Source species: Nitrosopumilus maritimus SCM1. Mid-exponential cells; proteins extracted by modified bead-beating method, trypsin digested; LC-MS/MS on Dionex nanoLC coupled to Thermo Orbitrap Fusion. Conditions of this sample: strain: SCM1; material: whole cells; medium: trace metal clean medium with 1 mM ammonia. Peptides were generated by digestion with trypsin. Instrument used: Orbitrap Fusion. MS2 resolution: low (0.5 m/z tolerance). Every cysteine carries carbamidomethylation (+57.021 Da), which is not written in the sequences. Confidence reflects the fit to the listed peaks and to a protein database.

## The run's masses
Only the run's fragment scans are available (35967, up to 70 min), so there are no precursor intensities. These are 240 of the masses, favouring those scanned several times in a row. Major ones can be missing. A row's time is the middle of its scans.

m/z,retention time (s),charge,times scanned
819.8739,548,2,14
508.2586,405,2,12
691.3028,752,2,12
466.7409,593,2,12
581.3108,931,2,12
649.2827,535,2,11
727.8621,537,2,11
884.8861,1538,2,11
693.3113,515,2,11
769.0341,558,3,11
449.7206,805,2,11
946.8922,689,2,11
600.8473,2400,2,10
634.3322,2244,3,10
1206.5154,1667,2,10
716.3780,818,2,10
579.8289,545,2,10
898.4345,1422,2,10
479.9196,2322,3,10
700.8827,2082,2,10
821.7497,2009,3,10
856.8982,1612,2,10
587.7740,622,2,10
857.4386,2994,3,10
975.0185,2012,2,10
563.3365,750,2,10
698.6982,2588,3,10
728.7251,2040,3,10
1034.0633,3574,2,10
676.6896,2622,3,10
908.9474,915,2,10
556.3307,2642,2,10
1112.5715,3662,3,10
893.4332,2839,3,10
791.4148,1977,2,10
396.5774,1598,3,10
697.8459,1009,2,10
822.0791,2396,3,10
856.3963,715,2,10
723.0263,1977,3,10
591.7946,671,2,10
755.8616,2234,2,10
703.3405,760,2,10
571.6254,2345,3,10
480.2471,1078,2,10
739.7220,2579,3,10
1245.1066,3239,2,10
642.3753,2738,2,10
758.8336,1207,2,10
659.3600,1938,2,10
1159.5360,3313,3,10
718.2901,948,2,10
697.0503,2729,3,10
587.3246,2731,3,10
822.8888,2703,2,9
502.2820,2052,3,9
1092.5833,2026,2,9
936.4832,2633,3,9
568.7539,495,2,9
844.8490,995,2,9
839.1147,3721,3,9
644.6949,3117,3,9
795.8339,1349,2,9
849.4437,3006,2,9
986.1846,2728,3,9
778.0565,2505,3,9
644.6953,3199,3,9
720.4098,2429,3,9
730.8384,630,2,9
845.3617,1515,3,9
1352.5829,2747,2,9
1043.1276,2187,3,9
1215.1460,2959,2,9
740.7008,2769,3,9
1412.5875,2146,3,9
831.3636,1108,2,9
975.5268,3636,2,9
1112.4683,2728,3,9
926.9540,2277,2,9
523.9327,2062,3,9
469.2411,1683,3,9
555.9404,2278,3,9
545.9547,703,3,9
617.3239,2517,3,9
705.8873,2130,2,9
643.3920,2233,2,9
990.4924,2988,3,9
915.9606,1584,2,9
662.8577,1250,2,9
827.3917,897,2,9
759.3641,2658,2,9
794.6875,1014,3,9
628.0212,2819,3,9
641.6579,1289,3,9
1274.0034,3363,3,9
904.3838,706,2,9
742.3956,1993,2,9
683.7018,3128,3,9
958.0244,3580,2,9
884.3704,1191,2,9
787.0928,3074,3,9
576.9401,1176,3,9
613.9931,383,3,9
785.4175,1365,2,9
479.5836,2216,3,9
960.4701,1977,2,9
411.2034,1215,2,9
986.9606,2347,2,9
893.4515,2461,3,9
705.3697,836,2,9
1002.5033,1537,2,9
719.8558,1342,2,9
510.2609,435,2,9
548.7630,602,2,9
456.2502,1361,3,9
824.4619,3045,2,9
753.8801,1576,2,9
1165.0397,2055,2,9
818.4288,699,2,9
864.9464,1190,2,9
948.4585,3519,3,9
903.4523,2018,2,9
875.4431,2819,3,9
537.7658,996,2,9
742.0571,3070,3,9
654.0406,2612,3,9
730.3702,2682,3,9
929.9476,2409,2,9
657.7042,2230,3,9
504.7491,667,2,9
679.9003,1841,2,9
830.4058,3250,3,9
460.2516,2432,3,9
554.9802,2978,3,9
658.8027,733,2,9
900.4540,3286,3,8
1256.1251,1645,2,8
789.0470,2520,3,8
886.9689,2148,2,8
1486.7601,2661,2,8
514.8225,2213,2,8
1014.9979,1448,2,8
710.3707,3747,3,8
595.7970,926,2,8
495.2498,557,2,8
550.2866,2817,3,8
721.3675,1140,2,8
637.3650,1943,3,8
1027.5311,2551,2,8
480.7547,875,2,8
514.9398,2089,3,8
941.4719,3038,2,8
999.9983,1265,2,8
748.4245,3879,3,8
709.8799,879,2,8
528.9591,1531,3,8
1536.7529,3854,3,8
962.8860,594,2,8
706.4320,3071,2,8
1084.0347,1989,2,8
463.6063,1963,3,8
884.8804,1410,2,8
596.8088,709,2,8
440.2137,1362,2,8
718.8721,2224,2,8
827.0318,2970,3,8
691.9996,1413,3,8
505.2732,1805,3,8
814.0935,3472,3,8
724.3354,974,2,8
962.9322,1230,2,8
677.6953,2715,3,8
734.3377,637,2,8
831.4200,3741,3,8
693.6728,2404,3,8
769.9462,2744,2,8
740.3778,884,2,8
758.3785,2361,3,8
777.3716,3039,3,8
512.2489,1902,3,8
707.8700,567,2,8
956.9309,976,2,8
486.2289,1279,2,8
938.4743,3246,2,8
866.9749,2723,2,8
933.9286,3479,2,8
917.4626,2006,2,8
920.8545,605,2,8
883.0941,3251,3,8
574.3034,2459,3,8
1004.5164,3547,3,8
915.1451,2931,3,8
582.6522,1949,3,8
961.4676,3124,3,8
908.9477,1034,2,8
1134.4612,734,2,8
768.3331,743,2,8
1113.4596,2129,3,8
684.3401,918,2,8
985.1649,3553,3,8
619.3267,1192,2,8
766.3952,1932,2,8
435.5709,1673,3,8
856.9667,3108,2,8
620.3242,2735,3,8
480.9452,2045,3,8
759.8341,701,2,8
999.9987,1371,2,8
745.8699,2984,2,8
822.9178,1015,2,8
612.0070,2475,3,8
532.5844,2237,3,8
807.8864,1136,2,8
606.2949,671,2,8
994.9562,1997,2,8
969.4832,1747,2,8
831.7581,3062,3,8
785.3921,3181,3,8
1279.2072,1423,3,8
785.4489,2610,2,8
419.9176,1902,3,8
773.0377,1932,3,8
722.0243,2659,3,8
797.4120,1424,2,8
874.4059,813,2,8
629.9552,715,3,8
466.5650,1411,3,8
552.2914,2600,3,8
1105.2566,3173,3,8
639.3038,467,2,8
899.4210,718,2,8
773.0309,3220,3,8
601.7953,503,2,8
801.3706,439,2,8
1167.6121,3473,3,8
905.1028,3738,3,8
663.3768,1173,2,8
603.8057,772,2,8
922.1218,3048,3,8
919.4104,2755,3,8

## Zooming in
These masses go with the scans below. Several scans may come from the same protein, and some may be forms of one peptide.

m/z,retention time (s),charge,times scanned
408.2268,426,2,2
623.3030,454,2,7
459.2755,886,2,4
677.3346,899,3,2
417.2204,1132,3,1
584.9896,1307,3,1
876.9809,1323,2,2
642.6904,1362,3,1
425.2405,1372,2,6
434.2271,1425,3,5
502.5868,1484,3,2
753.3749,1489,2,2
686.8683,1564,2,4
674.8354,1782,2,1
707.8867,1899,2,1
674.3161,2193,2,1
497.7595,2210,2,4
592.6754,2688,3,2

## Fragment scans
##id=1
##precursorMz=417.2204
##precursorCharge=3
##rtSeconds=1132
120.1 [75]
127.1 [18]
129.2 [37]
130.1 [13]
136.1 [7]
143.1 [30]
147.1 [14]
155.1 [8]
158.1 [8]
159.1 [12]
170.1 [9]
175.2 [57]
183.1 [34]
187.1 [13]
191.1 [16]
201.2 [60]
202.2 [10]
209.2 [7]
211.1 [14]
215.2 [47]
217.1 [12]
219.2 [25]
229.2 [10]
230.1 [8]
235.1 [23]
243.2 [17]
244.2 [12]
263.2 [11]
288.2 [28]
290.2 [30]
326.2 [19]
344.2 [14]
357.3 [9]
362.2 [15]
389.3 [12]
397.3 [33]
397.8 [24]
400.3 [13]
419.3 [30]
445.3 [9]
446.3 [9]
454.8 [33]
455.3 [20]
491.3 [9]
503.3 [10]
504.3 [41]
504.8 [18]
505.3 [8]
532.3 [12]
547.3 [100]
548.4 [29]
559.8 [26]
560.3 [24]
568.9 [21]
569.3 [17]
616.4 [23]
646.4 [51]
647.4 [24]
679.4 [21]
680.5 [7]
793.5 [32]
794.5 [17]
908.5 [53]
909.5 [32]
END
Ranking: {"IEVDFVKEDR": "99%"}
Source protein: NADH dehydrogenase (Ubiquinone) 30 kDa subunit (Nmar_0278, A9A346)
Assigned peaks: 120.1 -> immonium F, 158.1 -> y1-17, 175.2 -> y1, 215.2 -> a2, 243.2 -> b2, 290.2 -> y2, 397.3 -> y6^2, 419.3 -> y3, 454.8 -> y7^2, 504.3 -> y8^2, 547.3 -> y4, 548.4 -> y4 iso1, 568.9 -> y9^2, 646.4 -> y5, 647.4 -> y5 iso1, 793.5 -> y6, 794.5 -> y6 iso1, 908.5 -> y7, 909.5 -> y7 iso1

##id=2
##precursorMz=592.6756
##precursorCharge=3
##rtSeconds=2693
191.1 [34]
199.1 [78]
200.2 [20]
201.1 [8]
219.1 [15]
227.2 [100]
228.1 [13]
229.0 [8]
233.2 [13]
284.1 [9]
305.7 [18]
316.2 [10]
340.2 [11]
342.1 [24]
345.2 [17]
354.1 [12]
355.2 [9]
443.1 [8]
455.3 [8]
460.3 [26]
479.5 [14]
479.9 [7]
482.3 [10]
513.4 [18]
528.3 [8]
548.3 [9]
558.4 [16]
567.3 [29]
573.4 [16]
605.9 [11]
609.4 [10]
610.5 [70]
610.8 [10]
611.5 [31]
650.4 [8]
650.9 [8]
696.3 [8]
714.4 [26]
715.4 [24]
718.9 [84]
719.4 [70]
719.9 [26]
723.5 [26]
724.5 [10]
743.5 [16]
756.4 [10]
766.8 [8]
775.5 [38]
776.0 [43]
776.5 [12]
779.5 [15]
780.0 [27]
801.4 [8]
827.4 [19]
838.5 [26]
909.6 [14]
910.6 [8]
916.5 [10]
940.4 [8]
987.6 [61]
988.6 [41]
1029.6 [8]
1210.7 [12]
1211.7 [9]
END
Ranking: {"LLLPEDWADLPPLRK": "99%"}
Source protein: NADH dehydrogenase (Ubiquinone) 30 kDa subunit (Nmar_0278, A9A346)
Assigned peaks: 199.1 -> a2, 227.2 -> b2, 305.7 -> y5^2, 340.2 -> b3, 455.3 -> y8^2, 479.9 -> y12^3, 513.4 -> y4, 548.3 -> y9^2 or b5-18, 605.9 -> y10^2, 610.5 -> y5, 718.9 -> y12^2, 723.5 -> y6, 724.5 -> y6 iso1, 775.5 -> y13^2, 838.5 -> y7, 909.6 -> y8, 910.6 -> y8 iso1, 1210.7 -> y10, 1211.7 -> y10 iso1

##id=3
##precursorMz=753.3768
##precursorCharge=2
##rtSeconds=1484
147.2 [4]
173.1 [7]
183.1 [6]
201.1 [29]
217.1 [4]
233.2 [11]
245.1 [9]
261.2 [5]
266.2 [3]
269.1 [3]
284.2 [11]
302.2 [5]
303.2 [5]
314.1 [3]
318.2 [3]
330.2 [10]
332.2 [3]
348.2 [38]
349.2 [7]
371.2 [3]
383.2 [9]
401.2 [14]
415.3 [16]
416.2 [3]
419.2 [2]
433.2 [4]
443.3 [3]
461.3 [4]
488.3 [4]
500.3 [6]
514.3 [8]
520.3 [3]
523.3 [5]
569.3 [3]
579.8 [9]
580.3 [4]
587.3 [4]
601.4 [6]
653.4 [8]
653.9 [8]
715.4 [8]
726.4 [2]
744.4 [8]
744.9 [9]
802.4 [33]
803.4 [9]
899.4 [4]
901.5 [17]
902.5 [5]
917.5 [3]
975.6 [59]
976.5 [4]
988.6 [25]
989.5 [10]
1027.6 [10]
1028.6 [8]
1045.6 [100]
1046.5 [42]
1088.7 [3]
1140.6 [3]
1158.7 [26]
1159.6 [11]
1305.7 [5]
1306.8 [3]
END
Ranking: {"EAFLGSVSNSVMHK": "99%"}
Source protein: UspA domain protein (Nmar_1659, A9A1P0)
Assigned peaks: 147.2 -> y1, 173.1 -> a2, 183.1 -> b2-18, 201.1 -> b2, 266.2 -> y2-18, 284.2 -> y2, 330.2 -> b3-18, 348.2 -> b3, 415.3 -> y3, 416.2 -> y3 iso1, 433.2 -> a4, 443.3 -> b4-18, 461.3 -> b4, 500.3 -> b5-18, 514.3 -> y4, 523.3 -> y10^2, 579.8 -> y11^2, 587.3 -> b6-18, 601.4 -> y5, 653.4 -> y12^2, 715.4 -> y6, 744.4 -> parent-18^2, 802.4 -> y7, 803.4 -> y7 iso1, 901.5 -> y8, 902.5 -> y8 iso1, 975.6 -> b10-17, 976.5 -> b10-17 iso1, 988.6 -> y9, 989.5 -> y9 iso1, 1027.6 -> y10-18, 1045.6 -> y10, 1046.5 -> y10 iso1, 1140.6 -> y11-18, 1158.7 -> y11, 1159.6 -> y11 iso1, 1305.7 -> y12, 1306.8 -> y12 iso1

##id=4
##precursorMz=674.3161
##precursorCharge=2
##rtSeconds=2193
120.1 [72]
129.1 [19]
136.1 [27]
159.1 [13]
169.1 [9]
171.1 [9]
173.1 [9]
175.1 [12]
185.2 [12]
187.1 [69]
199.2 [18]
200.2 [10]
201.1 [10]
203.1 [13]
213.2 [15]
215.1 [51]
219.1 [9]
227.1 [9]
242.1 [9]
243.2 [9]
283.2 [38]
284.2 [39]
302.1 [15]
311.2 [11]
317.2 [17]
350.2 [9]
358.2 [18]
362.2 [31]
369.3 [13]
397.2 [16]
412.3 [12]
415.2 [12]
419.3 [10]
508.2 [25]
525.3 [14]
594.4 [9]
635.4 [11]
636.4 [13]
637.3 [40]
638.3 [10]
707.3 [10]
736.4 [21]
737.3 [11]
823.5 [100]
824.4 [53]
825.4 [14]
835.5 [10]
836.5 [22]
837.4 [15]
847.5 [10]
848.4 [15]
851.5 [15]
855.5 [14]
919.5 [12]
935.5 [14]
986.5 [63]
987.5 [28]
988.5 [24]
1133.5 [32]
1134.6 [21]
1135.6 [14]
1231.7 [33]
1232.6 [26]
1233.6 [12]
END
Ranking: {"DVFYSVEFGER": "99%"}
Source protein: NADH dehydrogenase (Ubiquinone) 30 kDa subunit (Nmar_0278, A9A346)
Assigned peaks: 120.1 -> immonium F, 136.1 -> immonium Y, 175.1 -> y1, 187.1 -> a2, 215.1 -> b2, 362.2 -> b3, 412.3 -> y7^2, 508.2 -> y4, 525.3 -> b4, 594.4 -> b5-18, 637.3 -> y5, 638.3 -> y5 iso1, 736.4 -> y6, 737.3 -> y6 iso1, 823.5 -> y7, 824.4 -> y7 iso1, 986.5 -> y8, 1133.5 -> y9, 1134.6 -> y9 iso1, 1232.6 -> y10, 1233.6 -> y10 iso1

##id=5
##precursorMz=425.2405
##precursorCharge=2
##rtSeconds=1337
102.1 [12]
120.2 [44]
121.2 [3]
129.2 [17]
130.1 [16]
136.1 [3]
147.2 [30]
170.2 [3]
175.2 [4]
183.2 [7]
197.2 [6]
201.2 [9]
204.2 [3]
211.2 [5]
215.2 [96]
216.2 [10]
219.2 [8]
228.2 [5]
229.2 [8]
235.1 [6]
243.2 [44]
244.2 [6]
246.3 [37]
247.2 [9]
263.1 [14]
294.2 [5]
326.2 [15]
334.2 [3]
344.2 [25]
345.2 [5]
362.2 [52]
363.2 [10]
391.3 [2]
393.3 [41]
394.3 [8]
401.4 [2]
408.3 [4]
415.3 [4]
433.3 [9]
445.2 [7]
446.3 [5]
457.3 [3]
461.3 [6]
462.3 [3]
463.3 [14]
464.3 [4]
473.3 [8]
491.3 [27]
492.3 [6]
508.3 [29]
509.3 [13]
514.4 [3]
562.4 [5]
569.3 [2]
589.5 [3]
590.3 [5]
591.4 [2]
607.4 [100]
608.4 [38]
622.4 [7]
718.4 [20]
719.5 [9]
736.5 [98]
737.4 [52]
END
Compared with scan 1, the neutral mass is about 400.17 Da lighter. Shared peaks include scan 1's b2. Moved by the same mass: that scan's y4 to 147.2 (y1 here), y5 to 246.3 (y2 here), y6 to 393.3 (y3 here), y7 to 508.3 (y4 here).
Ranking: {"IEVDFVK": "99%"}
Source protein: NADH dehydrogenase (Ubiquinone) 30 kDa subunit (Nmar_0278, A9A346)
Assigned peaks: 120.2 -> immonium F, 129.2 -> y1-18, 147.2 -> y1, 215.2 -> a2, 228.2 -> y2-18, 229.2 -> y2-17, 243.2 -> b2, 246.3 -> y2, 393.3 -> y3, 394.3 -> y3 iso1, 457.3 -> b4, 491.3 -> y4-17, 492.3 -> y4-17 iso1, 508.3 -> y4, 509.3 -> y4 iso1, 589.5 -> y5-18, 590.3 -> y5-17, 591.4 -> y5-17 iso1, 607.4 -> y5, 608.4 -> y5 iso1, 718.4 -> y6-18, 719.5 -> y6-18 iso1, 736.5 -> y6, 737.4 -> y6 iso1

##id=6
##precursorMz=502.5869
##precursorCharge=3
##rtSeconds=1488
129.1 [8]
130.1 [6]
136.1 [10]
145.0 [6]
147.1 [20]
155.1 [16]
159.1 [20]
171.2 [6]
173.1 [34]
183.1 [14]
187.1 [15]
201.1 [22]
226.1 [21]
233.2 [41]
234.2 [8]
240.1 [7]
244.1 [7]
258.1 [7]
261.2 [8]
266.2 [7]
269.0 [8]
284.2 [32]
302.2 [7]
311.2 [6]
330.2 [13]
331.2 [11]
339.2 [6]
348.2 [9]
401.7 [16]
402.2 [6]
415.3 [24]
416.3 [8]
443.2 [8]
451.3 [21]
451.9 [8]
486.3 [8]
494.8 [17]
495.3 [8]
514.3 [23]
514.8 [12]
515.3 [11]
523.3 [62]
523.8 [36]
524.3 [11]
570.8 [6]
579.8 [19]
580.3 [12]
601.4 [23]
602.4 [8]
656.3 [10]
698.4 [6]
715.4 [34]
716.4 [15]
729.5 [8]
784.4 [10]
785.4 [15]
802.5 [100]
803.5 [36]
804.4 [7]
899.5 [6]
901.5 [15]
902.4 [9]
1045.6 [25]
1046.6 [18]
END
Same neutral mass as scan 3, at another charge and at about the same time. Shared peaks include that scan's y4, y5, y6, y7, y8, y10, y10^2 and y11^2.
Ranking: {"EAFLGSVSNSVMHK": "99%"}
Source protein: UspA domain protein (Nmar_1659, A9A1P0)
Assigned peaks: 129.1 -> y1-18, 147.1 -> y1, 173.1 -> a2, 183.1 -> b2-18, 201.1 -> b2, 266.2 -> y2-18, 284.2 -> y2, 330.2 -> b3-18, 348.2 -> b3, 401.7 -> y7^2, 415.3 -> y3, 416.3 -> y3 iso1, 443.2 -> b4-18, 451.3 -> y8^2, 494.8 -> y9^2, 514.3 -> y4, 523.3 -> y10^2, 570.8 -> y11-18^2, 579.8 -> y11^2, 601.4 -> y5, 602.4 -> y5 iso1, 698.4 -> y6-17, 715.4 -> y6, 716.4 -> y6 iso1, 784.4 -> y7-18, 785.4 -> y7-17, 802.5 -> y7, 803.5 -> y7 iso1, 901.5 -> y8, 902.4 -> y8 iso1, 1045.6 -> y10, 1046.6 -> y10 iso1

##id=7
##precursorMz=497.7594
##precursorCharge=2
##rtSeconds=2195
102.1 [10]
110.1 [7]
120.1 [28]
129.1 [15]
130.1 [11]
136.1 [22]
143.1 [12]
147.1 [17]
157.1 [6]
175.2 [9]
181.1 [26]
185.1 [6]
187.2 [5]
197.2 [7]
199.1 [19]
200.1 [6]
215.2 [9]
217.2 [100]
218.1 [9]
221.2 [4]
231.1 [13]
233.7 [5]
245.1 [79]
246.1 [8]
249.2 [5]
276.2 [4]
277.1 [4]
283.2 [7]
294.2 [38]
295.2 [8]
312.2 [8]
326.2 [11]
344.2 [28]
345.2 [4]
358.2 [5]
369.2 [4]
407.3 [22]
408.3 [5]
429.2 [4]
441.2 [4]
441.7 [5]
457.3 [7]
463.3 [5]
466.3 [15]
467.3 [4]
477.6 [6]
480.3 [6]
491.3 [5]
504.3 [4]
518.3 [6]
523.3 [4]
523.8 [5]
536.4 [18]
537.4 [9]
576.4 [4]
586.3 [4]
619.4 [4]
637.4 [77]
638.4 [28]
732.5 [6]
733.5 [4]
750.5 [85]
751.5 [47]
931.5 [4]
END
Ranking: {"DELTELFK": "99%"}
Source protein: Tyrosine--tRNA ligase (Nmar_1751, A9A2X0)
Assigned peaks: 120.1 -> immonium F, 129.1 -> y1-18, 147.1 -> y1, 217.2 -> a2, 245.1 -> b2, 276.2 -> y2-18, 294.2 -> y2, 358.2 -> b3, 407.3 -> y3, 408.3 -> y3 iso1, 441.2 -> b4-18, 518.3 -> y4-18, 536.4 -> y4, 619.4 -> y5-18, 637.4 -> y5, 638.4 -> y5 iso1, 732.5 -> y6-18, 750.5 -> y6, 751.5 -> y6 iso1

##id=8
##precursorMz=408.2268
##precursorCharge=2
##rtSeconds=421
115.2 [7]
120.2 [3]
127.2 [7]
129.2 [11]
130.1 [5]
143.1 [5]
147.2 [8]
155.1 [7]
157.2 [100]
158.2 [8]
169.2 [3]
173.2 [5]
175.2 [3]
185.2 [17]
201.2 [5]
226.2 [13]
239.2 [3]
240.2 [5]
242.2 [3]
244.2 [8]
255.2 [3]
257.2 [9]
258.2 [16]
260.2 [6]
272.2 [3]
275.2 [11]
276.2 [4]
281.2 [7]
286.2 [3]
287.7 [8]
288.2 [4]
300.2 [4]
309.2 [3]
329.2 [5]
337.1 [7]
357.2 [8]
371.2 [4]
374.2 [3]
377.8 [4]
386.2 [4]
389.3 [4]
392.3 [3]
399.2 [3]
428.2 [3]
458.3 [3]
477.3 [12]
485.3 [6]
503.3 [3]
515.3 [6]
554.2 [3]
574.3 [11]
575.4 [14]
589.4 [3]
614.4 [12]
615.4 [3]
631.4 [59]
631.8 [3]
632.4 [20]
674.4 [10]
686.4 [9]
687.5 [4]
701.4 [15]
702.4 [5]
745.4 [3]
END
Ranking: {"AIGPAMQK": "99%"}
Source protein: UspA domain protein (Nmar_1659, A9A1P0)
Assigned peaks: 129.2 -> y1-18, 147.2 -> y1, 157.2 -> a2, 185.2 -> b2, 242.2 -> b3, 257.2 -> y2-18, 258.2 -> y2-17, 275.2 -> y2, 287.7 -> y5^2, 389.3 -> y3-17, 392.3 -> b5-18, 477.3 -> y4, 574.3 -> y5, 614.4 -> y6-17, 615.4 -> y6-17 iso1, 631.4 -> y6

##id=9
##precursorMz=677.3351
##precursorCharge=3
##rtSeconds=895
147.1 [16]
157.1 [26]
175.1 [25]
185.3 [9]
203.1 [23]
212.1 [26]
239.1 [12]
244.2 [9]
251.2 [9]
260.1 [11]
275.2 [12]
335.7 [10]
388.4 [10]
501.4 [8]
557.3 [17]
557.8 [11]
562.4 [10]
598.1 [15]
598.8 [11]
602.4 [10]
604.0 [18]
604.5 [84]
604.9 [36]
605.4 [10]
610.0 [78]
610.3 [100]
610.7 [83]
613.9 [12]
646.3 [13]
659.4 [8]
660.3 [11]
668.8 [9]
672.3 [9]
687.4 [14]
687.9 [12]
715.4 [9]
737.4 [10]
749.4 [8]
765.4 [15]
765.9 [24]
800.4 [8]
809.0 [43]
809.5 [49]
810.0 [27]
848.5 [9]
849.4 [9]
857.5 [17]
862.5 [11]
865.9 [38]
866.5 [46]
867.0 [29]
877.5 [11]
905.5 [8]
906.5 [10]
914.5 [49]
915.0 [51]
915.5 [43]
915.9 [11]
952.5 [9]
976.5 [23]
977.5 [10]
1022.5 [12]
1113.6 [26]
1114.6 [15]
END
Ranking: {"SDPNSGVFIHNTDEEIKK": "99%"}
Source protein: Tyrosine--tRNA ligase (Nmar_1751, A9A2X0)
Assigned peaks: 147.1 -> y1, 175.1 -> a2, 203.1 -> b2, 275.2 -> y2, 388.4 -> y3, 501.4 -> b5, 557.3 -> y9^2, 610.3 -> y16^3, 613.9 -> y10^2, 646.3 -> y5, 687.4 -> y11^2, 737.4 -> y12^2, 765.4 -> y13^2, 809.0 -> y14^2, 862.5 -> y7, 865.9 -> y15^2, 914.5 -> y16^2, 976.5 -> y8, 977.5 -> y8 iso1, 1113.6 -> y9, 1114.6 -> y9 iso1

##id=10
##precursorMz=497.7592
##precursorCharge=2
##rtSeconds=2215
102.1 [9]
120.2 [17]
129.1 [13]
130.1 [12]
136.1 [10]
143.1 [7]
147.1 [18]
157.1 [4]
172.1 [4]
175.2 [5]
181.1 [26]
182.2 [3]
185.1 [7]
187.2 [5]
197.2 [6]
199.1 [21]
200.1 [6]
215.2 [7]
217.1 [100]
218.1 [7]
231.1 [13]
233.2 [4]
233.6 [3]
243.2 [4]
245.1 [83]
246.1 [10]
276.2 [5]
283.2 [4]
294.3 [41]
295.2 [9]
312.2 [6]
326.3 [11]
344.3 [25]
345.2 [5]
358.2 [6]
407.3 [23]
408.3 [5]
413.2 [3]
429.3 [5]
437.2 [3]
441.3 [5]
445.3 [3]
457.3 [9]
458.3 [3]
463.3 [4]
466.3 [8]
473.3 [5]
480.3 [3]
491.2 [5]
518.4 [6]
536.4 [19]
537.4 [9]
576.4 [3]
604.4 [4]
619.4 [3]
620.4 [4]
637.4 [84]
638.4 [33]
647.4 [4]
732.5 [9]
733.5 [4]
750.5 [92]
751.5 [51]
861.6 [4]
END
Same precursor as scan 7 and at about the same time. The peaks in common include that scan's b2, b3, y1, y2, y3, y4, y5 and y6.
Ranking: {"DELTELFK": "99%"}
Source protein: Tyrosine--tRNA ligase (Nmar_1751, A9A2X0)
Assigned peaks: 120.2 -> immonium F, 129.1 -> y1-18, 147.1 -> y1, 217.1 -> a2, 245.1 -> b2, 276.2 -> y2-18, 294.3 -> y2, 358.2 -> b3, 407.3 -> y3, 408.3 -> y3 iso1, 441.3 -> b4-18, 518.4 -> y4-18, 536.4 -> y4, 537.4 -> y4 iso1, 619.4 -> y5-18, 620.4 -> y5-17, 637.4 -> y5, 638.4 -> y5 iso1, 732.5 -> y6-18, 750.5 -> y6, 751.5 -> y6 iso1, 861.6 -> y7-18

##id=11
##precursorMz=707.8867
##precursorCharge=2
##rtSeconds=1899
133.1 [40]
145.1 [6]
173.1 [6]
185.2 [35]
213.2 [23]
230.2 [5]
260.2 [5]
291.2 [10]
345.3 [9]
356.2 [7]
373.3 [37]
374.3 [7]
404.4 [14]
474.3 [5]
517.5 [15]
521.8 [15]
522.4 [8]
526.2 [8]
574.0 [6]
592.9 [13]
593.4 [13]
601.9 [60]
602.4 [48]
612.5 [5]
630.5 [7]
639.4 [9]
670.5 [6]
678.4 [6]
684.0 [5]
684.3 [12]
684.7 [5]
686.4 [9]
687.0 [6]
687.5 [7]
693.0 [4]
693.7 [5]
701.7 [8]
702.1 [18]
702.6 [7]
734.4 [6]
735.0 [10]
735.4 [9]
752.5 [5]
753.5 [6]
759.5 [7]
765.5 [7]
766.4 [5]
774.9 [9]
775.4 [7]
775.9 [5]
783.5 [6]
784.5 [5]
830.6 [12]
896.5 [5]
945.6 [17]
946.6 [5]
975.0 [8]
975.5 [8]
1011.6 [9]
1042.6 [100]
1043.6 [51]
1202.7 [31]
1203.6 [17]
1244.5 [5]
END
Ranking: {"LVCPDAEIILGSK": "99%"}
Source protein: Tyrosine--tRNA ligase (Nmar_1751, A9A2X0)
Assigned peaks: 185.2 -> a2, 213.2 -> b2, 291.2 -> y3, 345.3 -> a3, 373.3 -> b3, 374.3 -> b3 iso1, 404.4 -> y4, 517.5 -> y5, 521.8 -> y10^2, 592.9 -> y11-18^2, 601.9 -> y11^2, 612.5 -> y6-18, 630.5 -> y6, 639.4 -> b6-17, 759.5 -> y7, 830.6 -> y8, 945.6 -> y9, 946.6 -> y9 iso1, 1011.6 -> b9, 1042.6 -> y10, 1043.6 -> y10 iso1, 1202.7 -> y11, 1203.6 -> y11 iso1

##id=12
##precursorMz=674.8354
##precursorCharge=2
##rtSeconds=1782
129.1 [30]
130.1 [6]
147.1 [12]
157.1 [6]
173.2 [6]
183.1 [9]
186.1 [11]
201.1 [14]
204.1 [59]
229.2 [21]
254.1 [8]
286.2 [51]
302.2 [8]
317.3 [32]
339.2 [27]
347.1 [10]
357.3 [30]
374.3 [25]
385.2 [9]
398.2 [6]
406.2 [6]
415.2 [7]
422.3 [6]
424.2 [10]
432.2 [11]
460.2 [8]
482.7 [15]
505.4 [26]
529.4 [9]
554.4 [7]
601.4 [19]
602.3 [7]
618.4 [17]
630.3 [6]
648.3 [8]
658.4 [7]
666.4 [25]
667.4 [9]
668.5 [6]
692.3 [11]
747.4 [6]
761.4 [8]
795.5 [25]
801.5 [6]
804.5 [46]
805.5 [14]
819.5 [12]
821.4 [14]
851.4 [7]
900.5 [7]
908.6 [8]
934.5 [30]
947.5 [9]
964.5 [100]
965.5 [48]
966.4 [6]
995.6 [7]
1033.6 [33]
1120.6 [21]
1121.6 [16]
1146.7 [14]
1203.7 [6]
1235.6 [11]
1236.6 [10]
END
Ranking: {"LDGVCGEIMGIGK": "99%"}
Source protein: Small ribosomal subunit protein uS10 (rps10, A9A3J7)
Assigned peaks: 129.1 -> y1-18, 147.1 -> y1, 186.1 -> y2-18, 201.1 -> a2, 204.1 -> y2, 229.2 -> b2, 286.2 -> b3, 317.3 -> y3, 357.3 -> a4 or y4-17, 374.3 -> y4, 385.2 -> b4, 482.7 -> y9^2, 505.4 -> y5, 601.4 -> y6-17, 618.4 -> y6, 747.4 -> y7, 804.5 -> y8, 805.5 -> y8 iso1, 947.5 -> y9-17 or a9, 964.5 -> y9, 965.5 -> y9 iso1, 1120.6 -> y11, 1121.6 -> y11 iso1, 1235.6 -> y12, 1236.6 -> y12 iso1

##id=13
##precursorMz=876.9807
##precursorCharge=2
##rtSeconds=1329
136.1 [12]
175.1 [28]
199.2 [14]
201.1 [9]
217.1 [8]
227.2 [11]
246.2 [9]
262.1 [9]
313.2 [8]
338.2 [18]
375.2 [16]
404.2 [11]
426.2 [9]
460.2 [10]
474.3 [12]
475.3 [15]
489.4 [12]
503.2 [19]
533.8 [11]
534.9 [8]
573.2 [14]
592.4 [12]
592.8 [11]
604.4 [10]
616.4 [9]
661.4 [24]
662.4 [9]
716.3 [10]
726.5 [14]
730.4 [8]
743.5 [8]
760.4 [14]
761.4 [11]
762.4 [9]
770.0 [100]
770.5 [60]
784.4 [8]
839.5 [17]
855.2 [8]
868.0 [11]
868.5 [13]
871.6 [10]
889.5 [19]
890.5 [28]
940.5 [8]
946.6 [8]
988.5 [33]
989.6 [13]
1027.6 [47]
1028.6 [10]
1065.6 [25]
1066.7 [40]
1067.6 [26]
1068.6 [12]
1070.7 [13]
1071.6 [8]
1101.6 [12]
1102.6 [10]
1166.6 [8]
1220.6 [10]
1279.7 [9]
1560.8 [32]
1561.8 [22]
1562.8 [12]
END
Ranking: {"VDLIERPPTEEVVTR": "90%"}
Source protein: Tyrosine--tRNA ligase (Nmar_1751, A9A2X0)
Assigned peaks: 175.1 -> y1, 375.2 -> y3, 474.3 -> y4, 592.4 -> y10^2, 726.5 -> b6, 770.0 -> y13^2, 868.0 -> parent-18^2, 1027.6 -> y9, 1028.6 -> y9 iso1, 1166.6 -> y10-17, 1279.7 -> b11, 1560.8 -> b14-18

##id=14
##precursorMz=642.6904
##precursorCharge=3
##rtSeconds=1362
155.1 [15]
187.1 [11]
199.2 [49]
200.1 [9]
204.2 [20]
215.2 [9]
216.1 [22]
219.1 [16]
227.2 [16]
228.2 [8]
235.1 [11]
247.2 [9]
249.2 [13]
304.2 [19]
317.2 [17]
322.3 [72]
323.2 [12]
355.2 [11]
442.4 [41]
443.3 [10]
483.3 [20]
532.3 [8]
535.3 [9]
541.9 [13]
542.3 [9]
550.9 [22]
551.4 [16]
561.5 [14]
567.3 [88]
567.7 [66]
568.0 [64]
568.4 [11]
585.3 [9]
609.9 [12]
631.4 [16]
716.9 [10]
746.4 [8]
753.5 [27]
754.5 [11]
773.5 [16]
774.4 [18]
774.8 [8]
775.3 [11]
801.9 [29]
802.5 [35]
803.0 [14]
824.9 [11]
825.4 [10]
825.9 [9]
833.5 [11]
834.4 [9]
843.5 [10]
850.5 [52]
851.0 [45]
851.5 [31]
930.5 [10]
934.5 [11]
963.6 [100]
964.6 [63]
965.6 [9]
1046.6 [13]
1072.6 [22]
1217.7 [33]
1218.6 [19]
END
Ranking: {"LLPGLSKPADTSDSQVLGK": "99%"}
Source protein: Tyrosine--tRNA ligase (Nmar_1751, A9A2X0)
Assigned peaks: 187.1 -> y2-17, 199.2 -> a2, 204.2 -> y2, 227.2 -> b2, 317.2 -> y3, 355.2 -> b7^2, 535.3 -> y16^3, 567.3 -> y17^3, 631.4 -> y6, 716.9 -> y14^2, 746.4 -> y7, 773.5 -> y15^2, 801.9 -> y16^2, 833.5 -> y8, 850.5 -> y17^2, 934.5 -> y9, 1217.7 -> y12, 1218.6 -> y12 iso1

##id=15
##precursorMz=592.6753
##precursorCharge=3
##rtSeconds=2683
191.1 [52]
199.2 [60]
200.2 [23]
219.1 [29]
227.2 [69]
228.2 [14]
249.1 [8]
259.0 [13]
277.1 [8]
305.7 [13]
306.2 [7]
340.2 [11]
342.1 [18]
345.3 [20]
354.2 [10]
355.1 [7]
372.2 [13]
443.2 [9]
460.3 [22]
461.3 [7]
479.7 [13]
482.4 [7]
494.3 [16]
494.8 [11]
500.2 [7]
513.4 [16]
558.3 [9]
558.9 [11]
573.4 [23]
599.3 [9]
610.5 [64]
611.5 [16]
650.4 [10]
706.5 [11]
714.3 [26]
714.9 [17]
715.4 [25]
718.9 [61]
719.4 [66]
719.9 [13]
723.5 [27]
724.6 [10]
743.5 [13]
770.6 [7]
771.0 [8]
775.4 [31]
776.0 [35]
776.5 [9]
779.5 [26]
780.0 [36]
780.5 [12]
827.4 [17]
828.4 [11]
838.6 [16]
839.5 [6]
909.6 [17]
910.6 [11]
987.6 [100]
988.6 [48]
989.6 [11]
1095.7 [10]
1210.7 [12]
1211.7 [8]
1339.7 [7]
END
The same precursor as scan 2 and at about the same time. The peaks in common include that scan's y5^2, y6, y7, y8, y10, y12^2, y12^3 and y13^2.
Ranking: {"LLLPEDWADLPPLRK": "99%"}
Source protein: NADH dehydrogenase (Ubiquinone) 30 kDa subunit (Nmar_0278, A9A346)
Assigned peaks: 199.2 -> a2, 227.2 -> b2, 305.7 -> y5^2, 340.2 -> b3, 479.7 -> y12^3, 513.4 -> y4, 610.5 -> y5, 611.5 -> y5 iso1, 706.5 -> y6-17, 718.9 -> y12^2, 723.5 -> y6, 724.6 -> y6 iso1, 775.4 -> y13^2, 838.6 -> y7, 839.5 -> y7 iso1, 909.6 -> y8, 910.6 -> y8 iso1, 1095.7 -> y9, 1210.7 -> y10, 1211.7 -> y10 iso1, 1339.7 -> y11

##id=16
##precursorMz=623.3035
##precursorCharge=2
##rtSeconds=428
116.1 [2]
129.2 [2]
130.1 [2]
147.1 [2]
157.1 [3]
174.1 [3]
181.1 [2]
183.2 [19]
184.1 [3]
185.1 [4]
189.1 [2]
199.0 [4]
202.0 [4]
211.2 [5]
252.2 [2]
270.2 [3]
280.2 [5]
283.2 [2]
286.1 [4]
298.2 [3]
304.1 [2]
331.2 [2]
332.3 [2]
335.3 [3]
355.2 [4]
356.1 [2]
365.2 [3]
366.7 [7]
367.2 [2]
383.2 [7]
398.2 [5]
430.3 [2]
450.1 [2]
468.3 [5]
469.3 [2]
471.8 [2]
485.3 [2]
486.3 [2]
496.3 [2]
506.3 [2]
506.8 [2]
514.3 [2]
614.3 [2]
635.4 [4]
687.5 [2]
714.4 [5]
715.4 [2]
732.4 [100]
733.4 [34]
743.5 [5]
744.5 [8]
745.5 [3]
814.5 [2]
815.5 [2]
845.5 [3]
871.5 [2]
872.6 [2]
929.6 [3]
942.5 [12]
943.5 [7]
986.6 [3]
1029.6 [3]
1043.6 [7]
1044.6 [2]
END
Ranking: {"ESSPIPGQDSTK": "99%"}
Source protein: NADH dehydrogenase (Ubiquinone) 30 kDa subunit (Nmar_0278, A9A346)
Assigned peaks: 147.1 -> y1, 189.1 -> a2, 199.0 -> b2-18, 286.1 -> b3-18, 304.1 -> b3, 335.3 -> y3, 383.2 -> b4-18, 486.3 -> a5, 496.3 -> b5-18, 635.4 -> y6, 714.4 -> y7-18, 732.4 -> y7, 733.4 -> y7 iso1, 845.5 -> y8, 942.5 -> y9, 943.5 -> y9 iso1, 1029.6 -> y10

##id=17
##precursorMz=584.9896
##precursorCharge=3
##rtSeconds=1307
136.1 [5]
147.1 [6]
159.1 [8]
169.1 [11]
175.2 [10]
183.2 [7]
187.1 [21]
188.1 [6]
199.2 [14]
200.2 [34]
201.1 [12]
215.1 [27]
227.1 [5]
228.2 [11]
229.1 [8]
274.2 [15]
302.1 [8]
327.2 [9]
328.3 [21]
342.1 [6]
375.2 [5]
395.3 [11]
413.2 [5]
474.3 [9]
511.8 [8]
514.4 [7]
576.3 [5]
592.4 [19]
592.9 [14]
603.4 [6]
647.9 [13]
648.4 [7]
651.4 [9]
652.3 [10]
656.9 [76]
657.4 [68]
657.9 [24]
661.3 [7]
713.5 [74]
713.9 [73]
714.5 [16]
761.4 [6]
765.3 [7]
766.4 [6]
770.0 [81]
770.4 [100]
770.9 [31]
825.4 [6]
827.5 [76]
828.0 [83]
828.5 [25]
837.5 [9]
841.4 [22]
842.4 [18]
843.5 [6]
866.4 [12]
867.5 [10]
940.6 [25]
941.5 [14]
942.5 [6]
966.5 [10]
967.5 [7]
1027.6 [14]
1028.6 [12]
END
The same neutral mass as scan 13, in a different charge state and at about the same time. The peaks in common include that scan's y1, y3, y4, y9, y10^2 and y13^2.
Ranking: {"VDLIERPPTEEVVTR": "99%"}
Source protein: Tyrosine--tRNA ligase (Nmar_1751, A9A2X0)
Assigned peaks: 175.2 -> y1, 187.1 -> a2, 215.1 -> b2, 302.1 -> y5^2, 328.3 -> b3, 375.2 -> y3, 395.3 -> y10^3, 474.3 -> y4, 511.8 -> b9^2, 514.4 -> y9^2, 592.4 -> y10^2, 603.4 -> y5, 647.9 -> y11-18^2, 656.9 -> y11^2, 713.5 -> y12^2, 770.0 -> y13^2, 827.5 -> y14^2, 1027.6 -> y9, 1028.6 -> y9 iso1

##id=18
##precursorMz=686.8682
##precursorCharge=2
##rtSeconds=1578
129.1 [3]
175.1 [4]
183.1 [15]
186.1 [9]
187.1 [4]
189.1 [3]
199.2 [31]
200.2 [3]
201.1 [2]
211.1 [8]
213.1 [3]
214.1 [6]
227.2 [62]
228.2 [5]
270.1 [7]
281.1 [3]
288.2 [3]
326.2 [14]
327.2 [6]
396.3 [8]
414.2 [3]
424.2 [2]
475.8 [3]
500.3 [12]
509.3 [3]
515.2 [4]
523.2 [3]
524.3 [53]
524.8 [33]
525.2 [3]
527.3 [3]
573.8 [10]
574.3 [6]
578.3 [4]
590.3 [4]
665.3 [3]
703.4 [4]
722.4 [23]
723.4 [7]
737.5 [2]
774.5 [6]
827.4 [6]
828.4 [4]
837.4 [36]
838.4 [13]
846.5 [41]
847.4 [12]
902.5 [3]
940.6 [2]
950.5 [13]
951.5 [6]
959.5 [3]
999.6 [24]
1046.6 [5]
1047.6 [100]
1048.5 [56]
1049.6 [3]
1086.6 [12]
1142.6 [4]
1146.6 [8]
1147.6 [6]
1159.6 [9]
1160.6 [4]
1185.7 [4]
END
Ranking: {"ILVPLDGSANSMR": "99%"}
Source protein: UspA domain protein (Nmar_1659, A9A1P0)
Assigned peaks: 175.1 -> y1, 199.2 -> a2, 227.2 -> b2, 288.2 -> y2-18, 326.2 -> b3, 475.8 -> y9^2, 524.3 -> y10^2, 573.8 -> y11^2, 578.3 -> y5, 665.3 -> y6, 722.4 -> y7, 723.4 -> y7 iso1, 837.4 -> y8, 838.4 -> y8 iso1, 950.5 -> y9, 951.5 -> y9 iso1, 1047.6 -> y10, 1048.5 -> y10 iso1, 1146.6 -> y11, 1147.6 -> y11 iso1

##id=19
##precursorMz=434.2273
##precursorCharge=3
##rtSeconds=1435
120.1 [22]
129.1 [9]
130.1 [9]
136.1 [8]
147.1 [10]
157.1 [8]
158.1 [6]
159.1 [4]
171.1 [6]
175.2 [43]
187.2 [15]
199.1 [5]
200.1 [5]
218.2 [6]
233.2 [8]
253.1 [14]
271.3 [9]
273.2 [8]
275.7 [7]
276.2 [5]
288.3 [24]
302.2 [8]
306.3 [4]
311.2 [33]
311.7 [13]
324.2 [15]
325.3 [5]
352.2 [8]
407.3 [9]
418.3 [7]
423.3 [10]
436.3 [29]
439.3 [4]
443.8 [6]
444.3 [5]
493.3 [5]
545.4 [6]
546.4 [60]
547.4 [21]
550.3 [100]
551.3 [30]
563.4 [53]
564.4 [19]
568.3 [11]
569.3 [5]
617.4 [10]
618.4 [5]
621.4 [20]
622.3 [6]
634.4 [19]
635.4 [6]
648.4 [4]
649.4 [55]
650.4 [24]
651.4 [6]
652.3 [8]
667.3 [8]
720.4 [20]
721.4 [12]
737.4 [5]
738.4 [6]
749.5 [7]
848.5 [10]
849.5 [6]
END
Ranking: {"ESVHDVAQFIR": "99%"}
Source protein: NADH dehydrogenase (Ubiquinone) 30 kDa subunit (Nmar_0278, A9A346)
Assigned peaks: 120.1 -> immonium F, 157.1 -> y1-18, 175.2 -> y1, 199.1 -> b2-18, 271.3 -> y2-17, 275.7 -> b5-18^2, 288.3 -> y2, 418.3 -> y3-17, 493.3 -> y8^2, 545.4 -> y4-18, 546.4 -> y4-17, 547.4 -> y4-17 iso1, 550.3 -> b5-18, 551.3 -> b5-18 iso1, 563.4 -> y4, 564.4 -> y4 iso1, 568.3 -> b5, 569.3 -> b5 iso1, 617.4 -> y5-17, 618.4 -> y5-17 iso1, 634.4 -> y5, 635.4 -> y5 iso1, 667.3 -> b6, 720.4 -> b7-18, 738.4 -> b7, 848.5 -> y7, 849.5 -> y7 iso1

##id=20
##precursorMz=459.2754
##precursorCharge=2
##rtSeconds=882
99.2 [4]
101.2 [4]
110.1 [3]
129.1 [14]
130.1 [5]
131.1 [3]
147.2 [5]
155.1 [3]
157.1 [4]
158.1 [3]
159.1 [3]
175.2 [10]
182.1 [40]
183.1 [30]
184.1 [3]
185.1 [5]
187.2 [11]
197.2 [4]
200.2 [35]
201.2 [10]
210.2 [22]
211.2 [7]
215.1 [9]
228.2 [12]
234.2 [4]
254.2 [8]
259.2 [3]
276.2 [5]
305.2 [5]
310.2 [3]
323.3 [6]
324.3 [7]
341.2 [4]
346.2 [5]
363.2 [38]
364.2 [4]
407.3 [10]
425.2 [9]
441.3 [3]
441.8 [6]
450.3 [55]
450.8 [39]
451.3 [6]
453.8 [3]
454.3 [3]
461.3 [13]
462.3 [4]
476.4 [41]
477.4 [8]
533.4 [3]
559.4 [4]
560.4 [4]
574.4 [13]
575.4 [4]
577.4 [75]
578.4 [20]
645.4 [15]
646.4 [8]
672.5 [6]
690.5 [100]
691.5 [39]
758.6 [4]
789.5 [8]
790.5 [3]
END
Ranking: {"QVLTLSTR": "99%"}
Source protein: NADH dehydrogenase (Ubiquinone) 30 kDa subunit (Nmar_0278, A9A346)
Assigned peaks: 101.2 -> a1, 157.1 -> y1-18, 175.2 -> y1, 200.2 -> a2, 210.2 -> b2-18, 228.2 -> b2, 259.2 -> y2-17, 276.2 -> y2, 323.3 -> b3-18, 324.3 -> b3-17, 341.2 -> b3, 346.2 -> y3-17, 363.2 -> y3, 364.2 -> y3 iso1, 425.2 -> b4-17, 450.3 -> parent-18^2, 476.4 -> y4, 477.4 -> y4 iso1, 559.4 -> y5-18, 577.4 -> y5, 578.4 -> y5 iso1, 672.5 -> y6-18, 690.5 -> y6, 691.5 -> y6 iso1, 789.5 -> y7, 790.5 -> y7 iso1

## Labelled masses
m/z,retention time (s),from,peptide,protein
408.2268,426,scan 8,AIGPAMQK,UspA domain protein (A9A1P0)
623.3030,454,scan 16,ESSPIPGQDSTK,NADH dehydrogenase (Ubiquinone) 30 kDa subunit (A9A346)
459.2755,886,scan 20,QVLTLSTR,NADH dehydrogenase (Ubiquinone) 30 kDa subunit (A9A346)
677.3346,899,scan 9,SDPNSGVFIHNTDEEIKK,Tyrosine--tRNA ligase (A9A2X0)
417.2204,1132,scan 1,IEVDFVKEDR,NADH dehydrogenase (Ubiquinone) 30 kDa subunit (A9A346)
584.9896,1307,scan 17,VDLIERPPTEEVVTR,Tyrosine--tRNA ligase (A9A2X0)
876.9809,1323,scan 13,VDLIERPPTEEVVTR,Tyrosine--tRNA ligase (A9A2X0)
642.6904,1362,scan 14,LLPGLSKPADTSDSQVLGK,Tyrosine--tRNA ligase (A9A2X0)
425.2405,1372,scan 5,IEVDFVK,NADH dehydrogenase (Ubiquinone) 30 kDa subunit (A9A346)
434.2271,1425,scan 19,ESVHDVAQFIR,NADH dehydrogenase (Ubiquinone) 30 kDa subunit (A9A346)
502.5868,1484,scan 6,EAFLGSVSNSVMHK,UspA domain protein (A9A1P0)
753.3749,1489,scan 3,EAFLGSVSNSVMHK,UspA domain protein (A9A1P0)
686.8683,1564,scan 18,ILVPLDGSANSMR,UspA domain protein (A9A1P0)
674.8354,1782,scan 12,LDGVCGEIMGIGK,rps10
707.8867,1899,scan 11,LVCPDAEIILGSK,Tyrosine--tRNA ligase (A9A2X0)
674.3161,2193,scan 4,DVFYSVEFGER,NADH dehydrogenase (Ubiquinone) 30 kDa subunit (A9A346)
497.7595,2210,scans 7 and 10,DELTELFK,Tyrosine--tRNA ligase (A9A2X0)
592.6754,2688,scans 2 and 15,LLLPEDWADLPPLRK,NADH dehydrogenase (Ubiquinone) 30 kDa subunit (A9A346)

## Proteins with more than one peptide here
- Scans 1, 2, 4, 5, 15, 16, 19 and 20: 7 peptides of NADH dehydrogenase (Ubiquinone) 30 kDa subunit (Nmar_0278, A9A346). These scans cover residues 56-65, 73-83, 122-129, 133-144, 150-160 and 179-193 of its 200 residues.
- Scans 3, 6, 8 and 18: 3 peptides of UspA domain protein (Nmar_1659, A9A1P0). These scans cover residues 7-19, 66-73 and 118-131 of its 140 residues.
- Scans 7, 9, 10, 11, 13, 14 and 17: 5 peptides of Tyrosine--tRNA ligase (Nmar_1751, A9A2X0). These scans cover residues 7-29, 103-115, 210-228 and 232-249 of its 348 residues.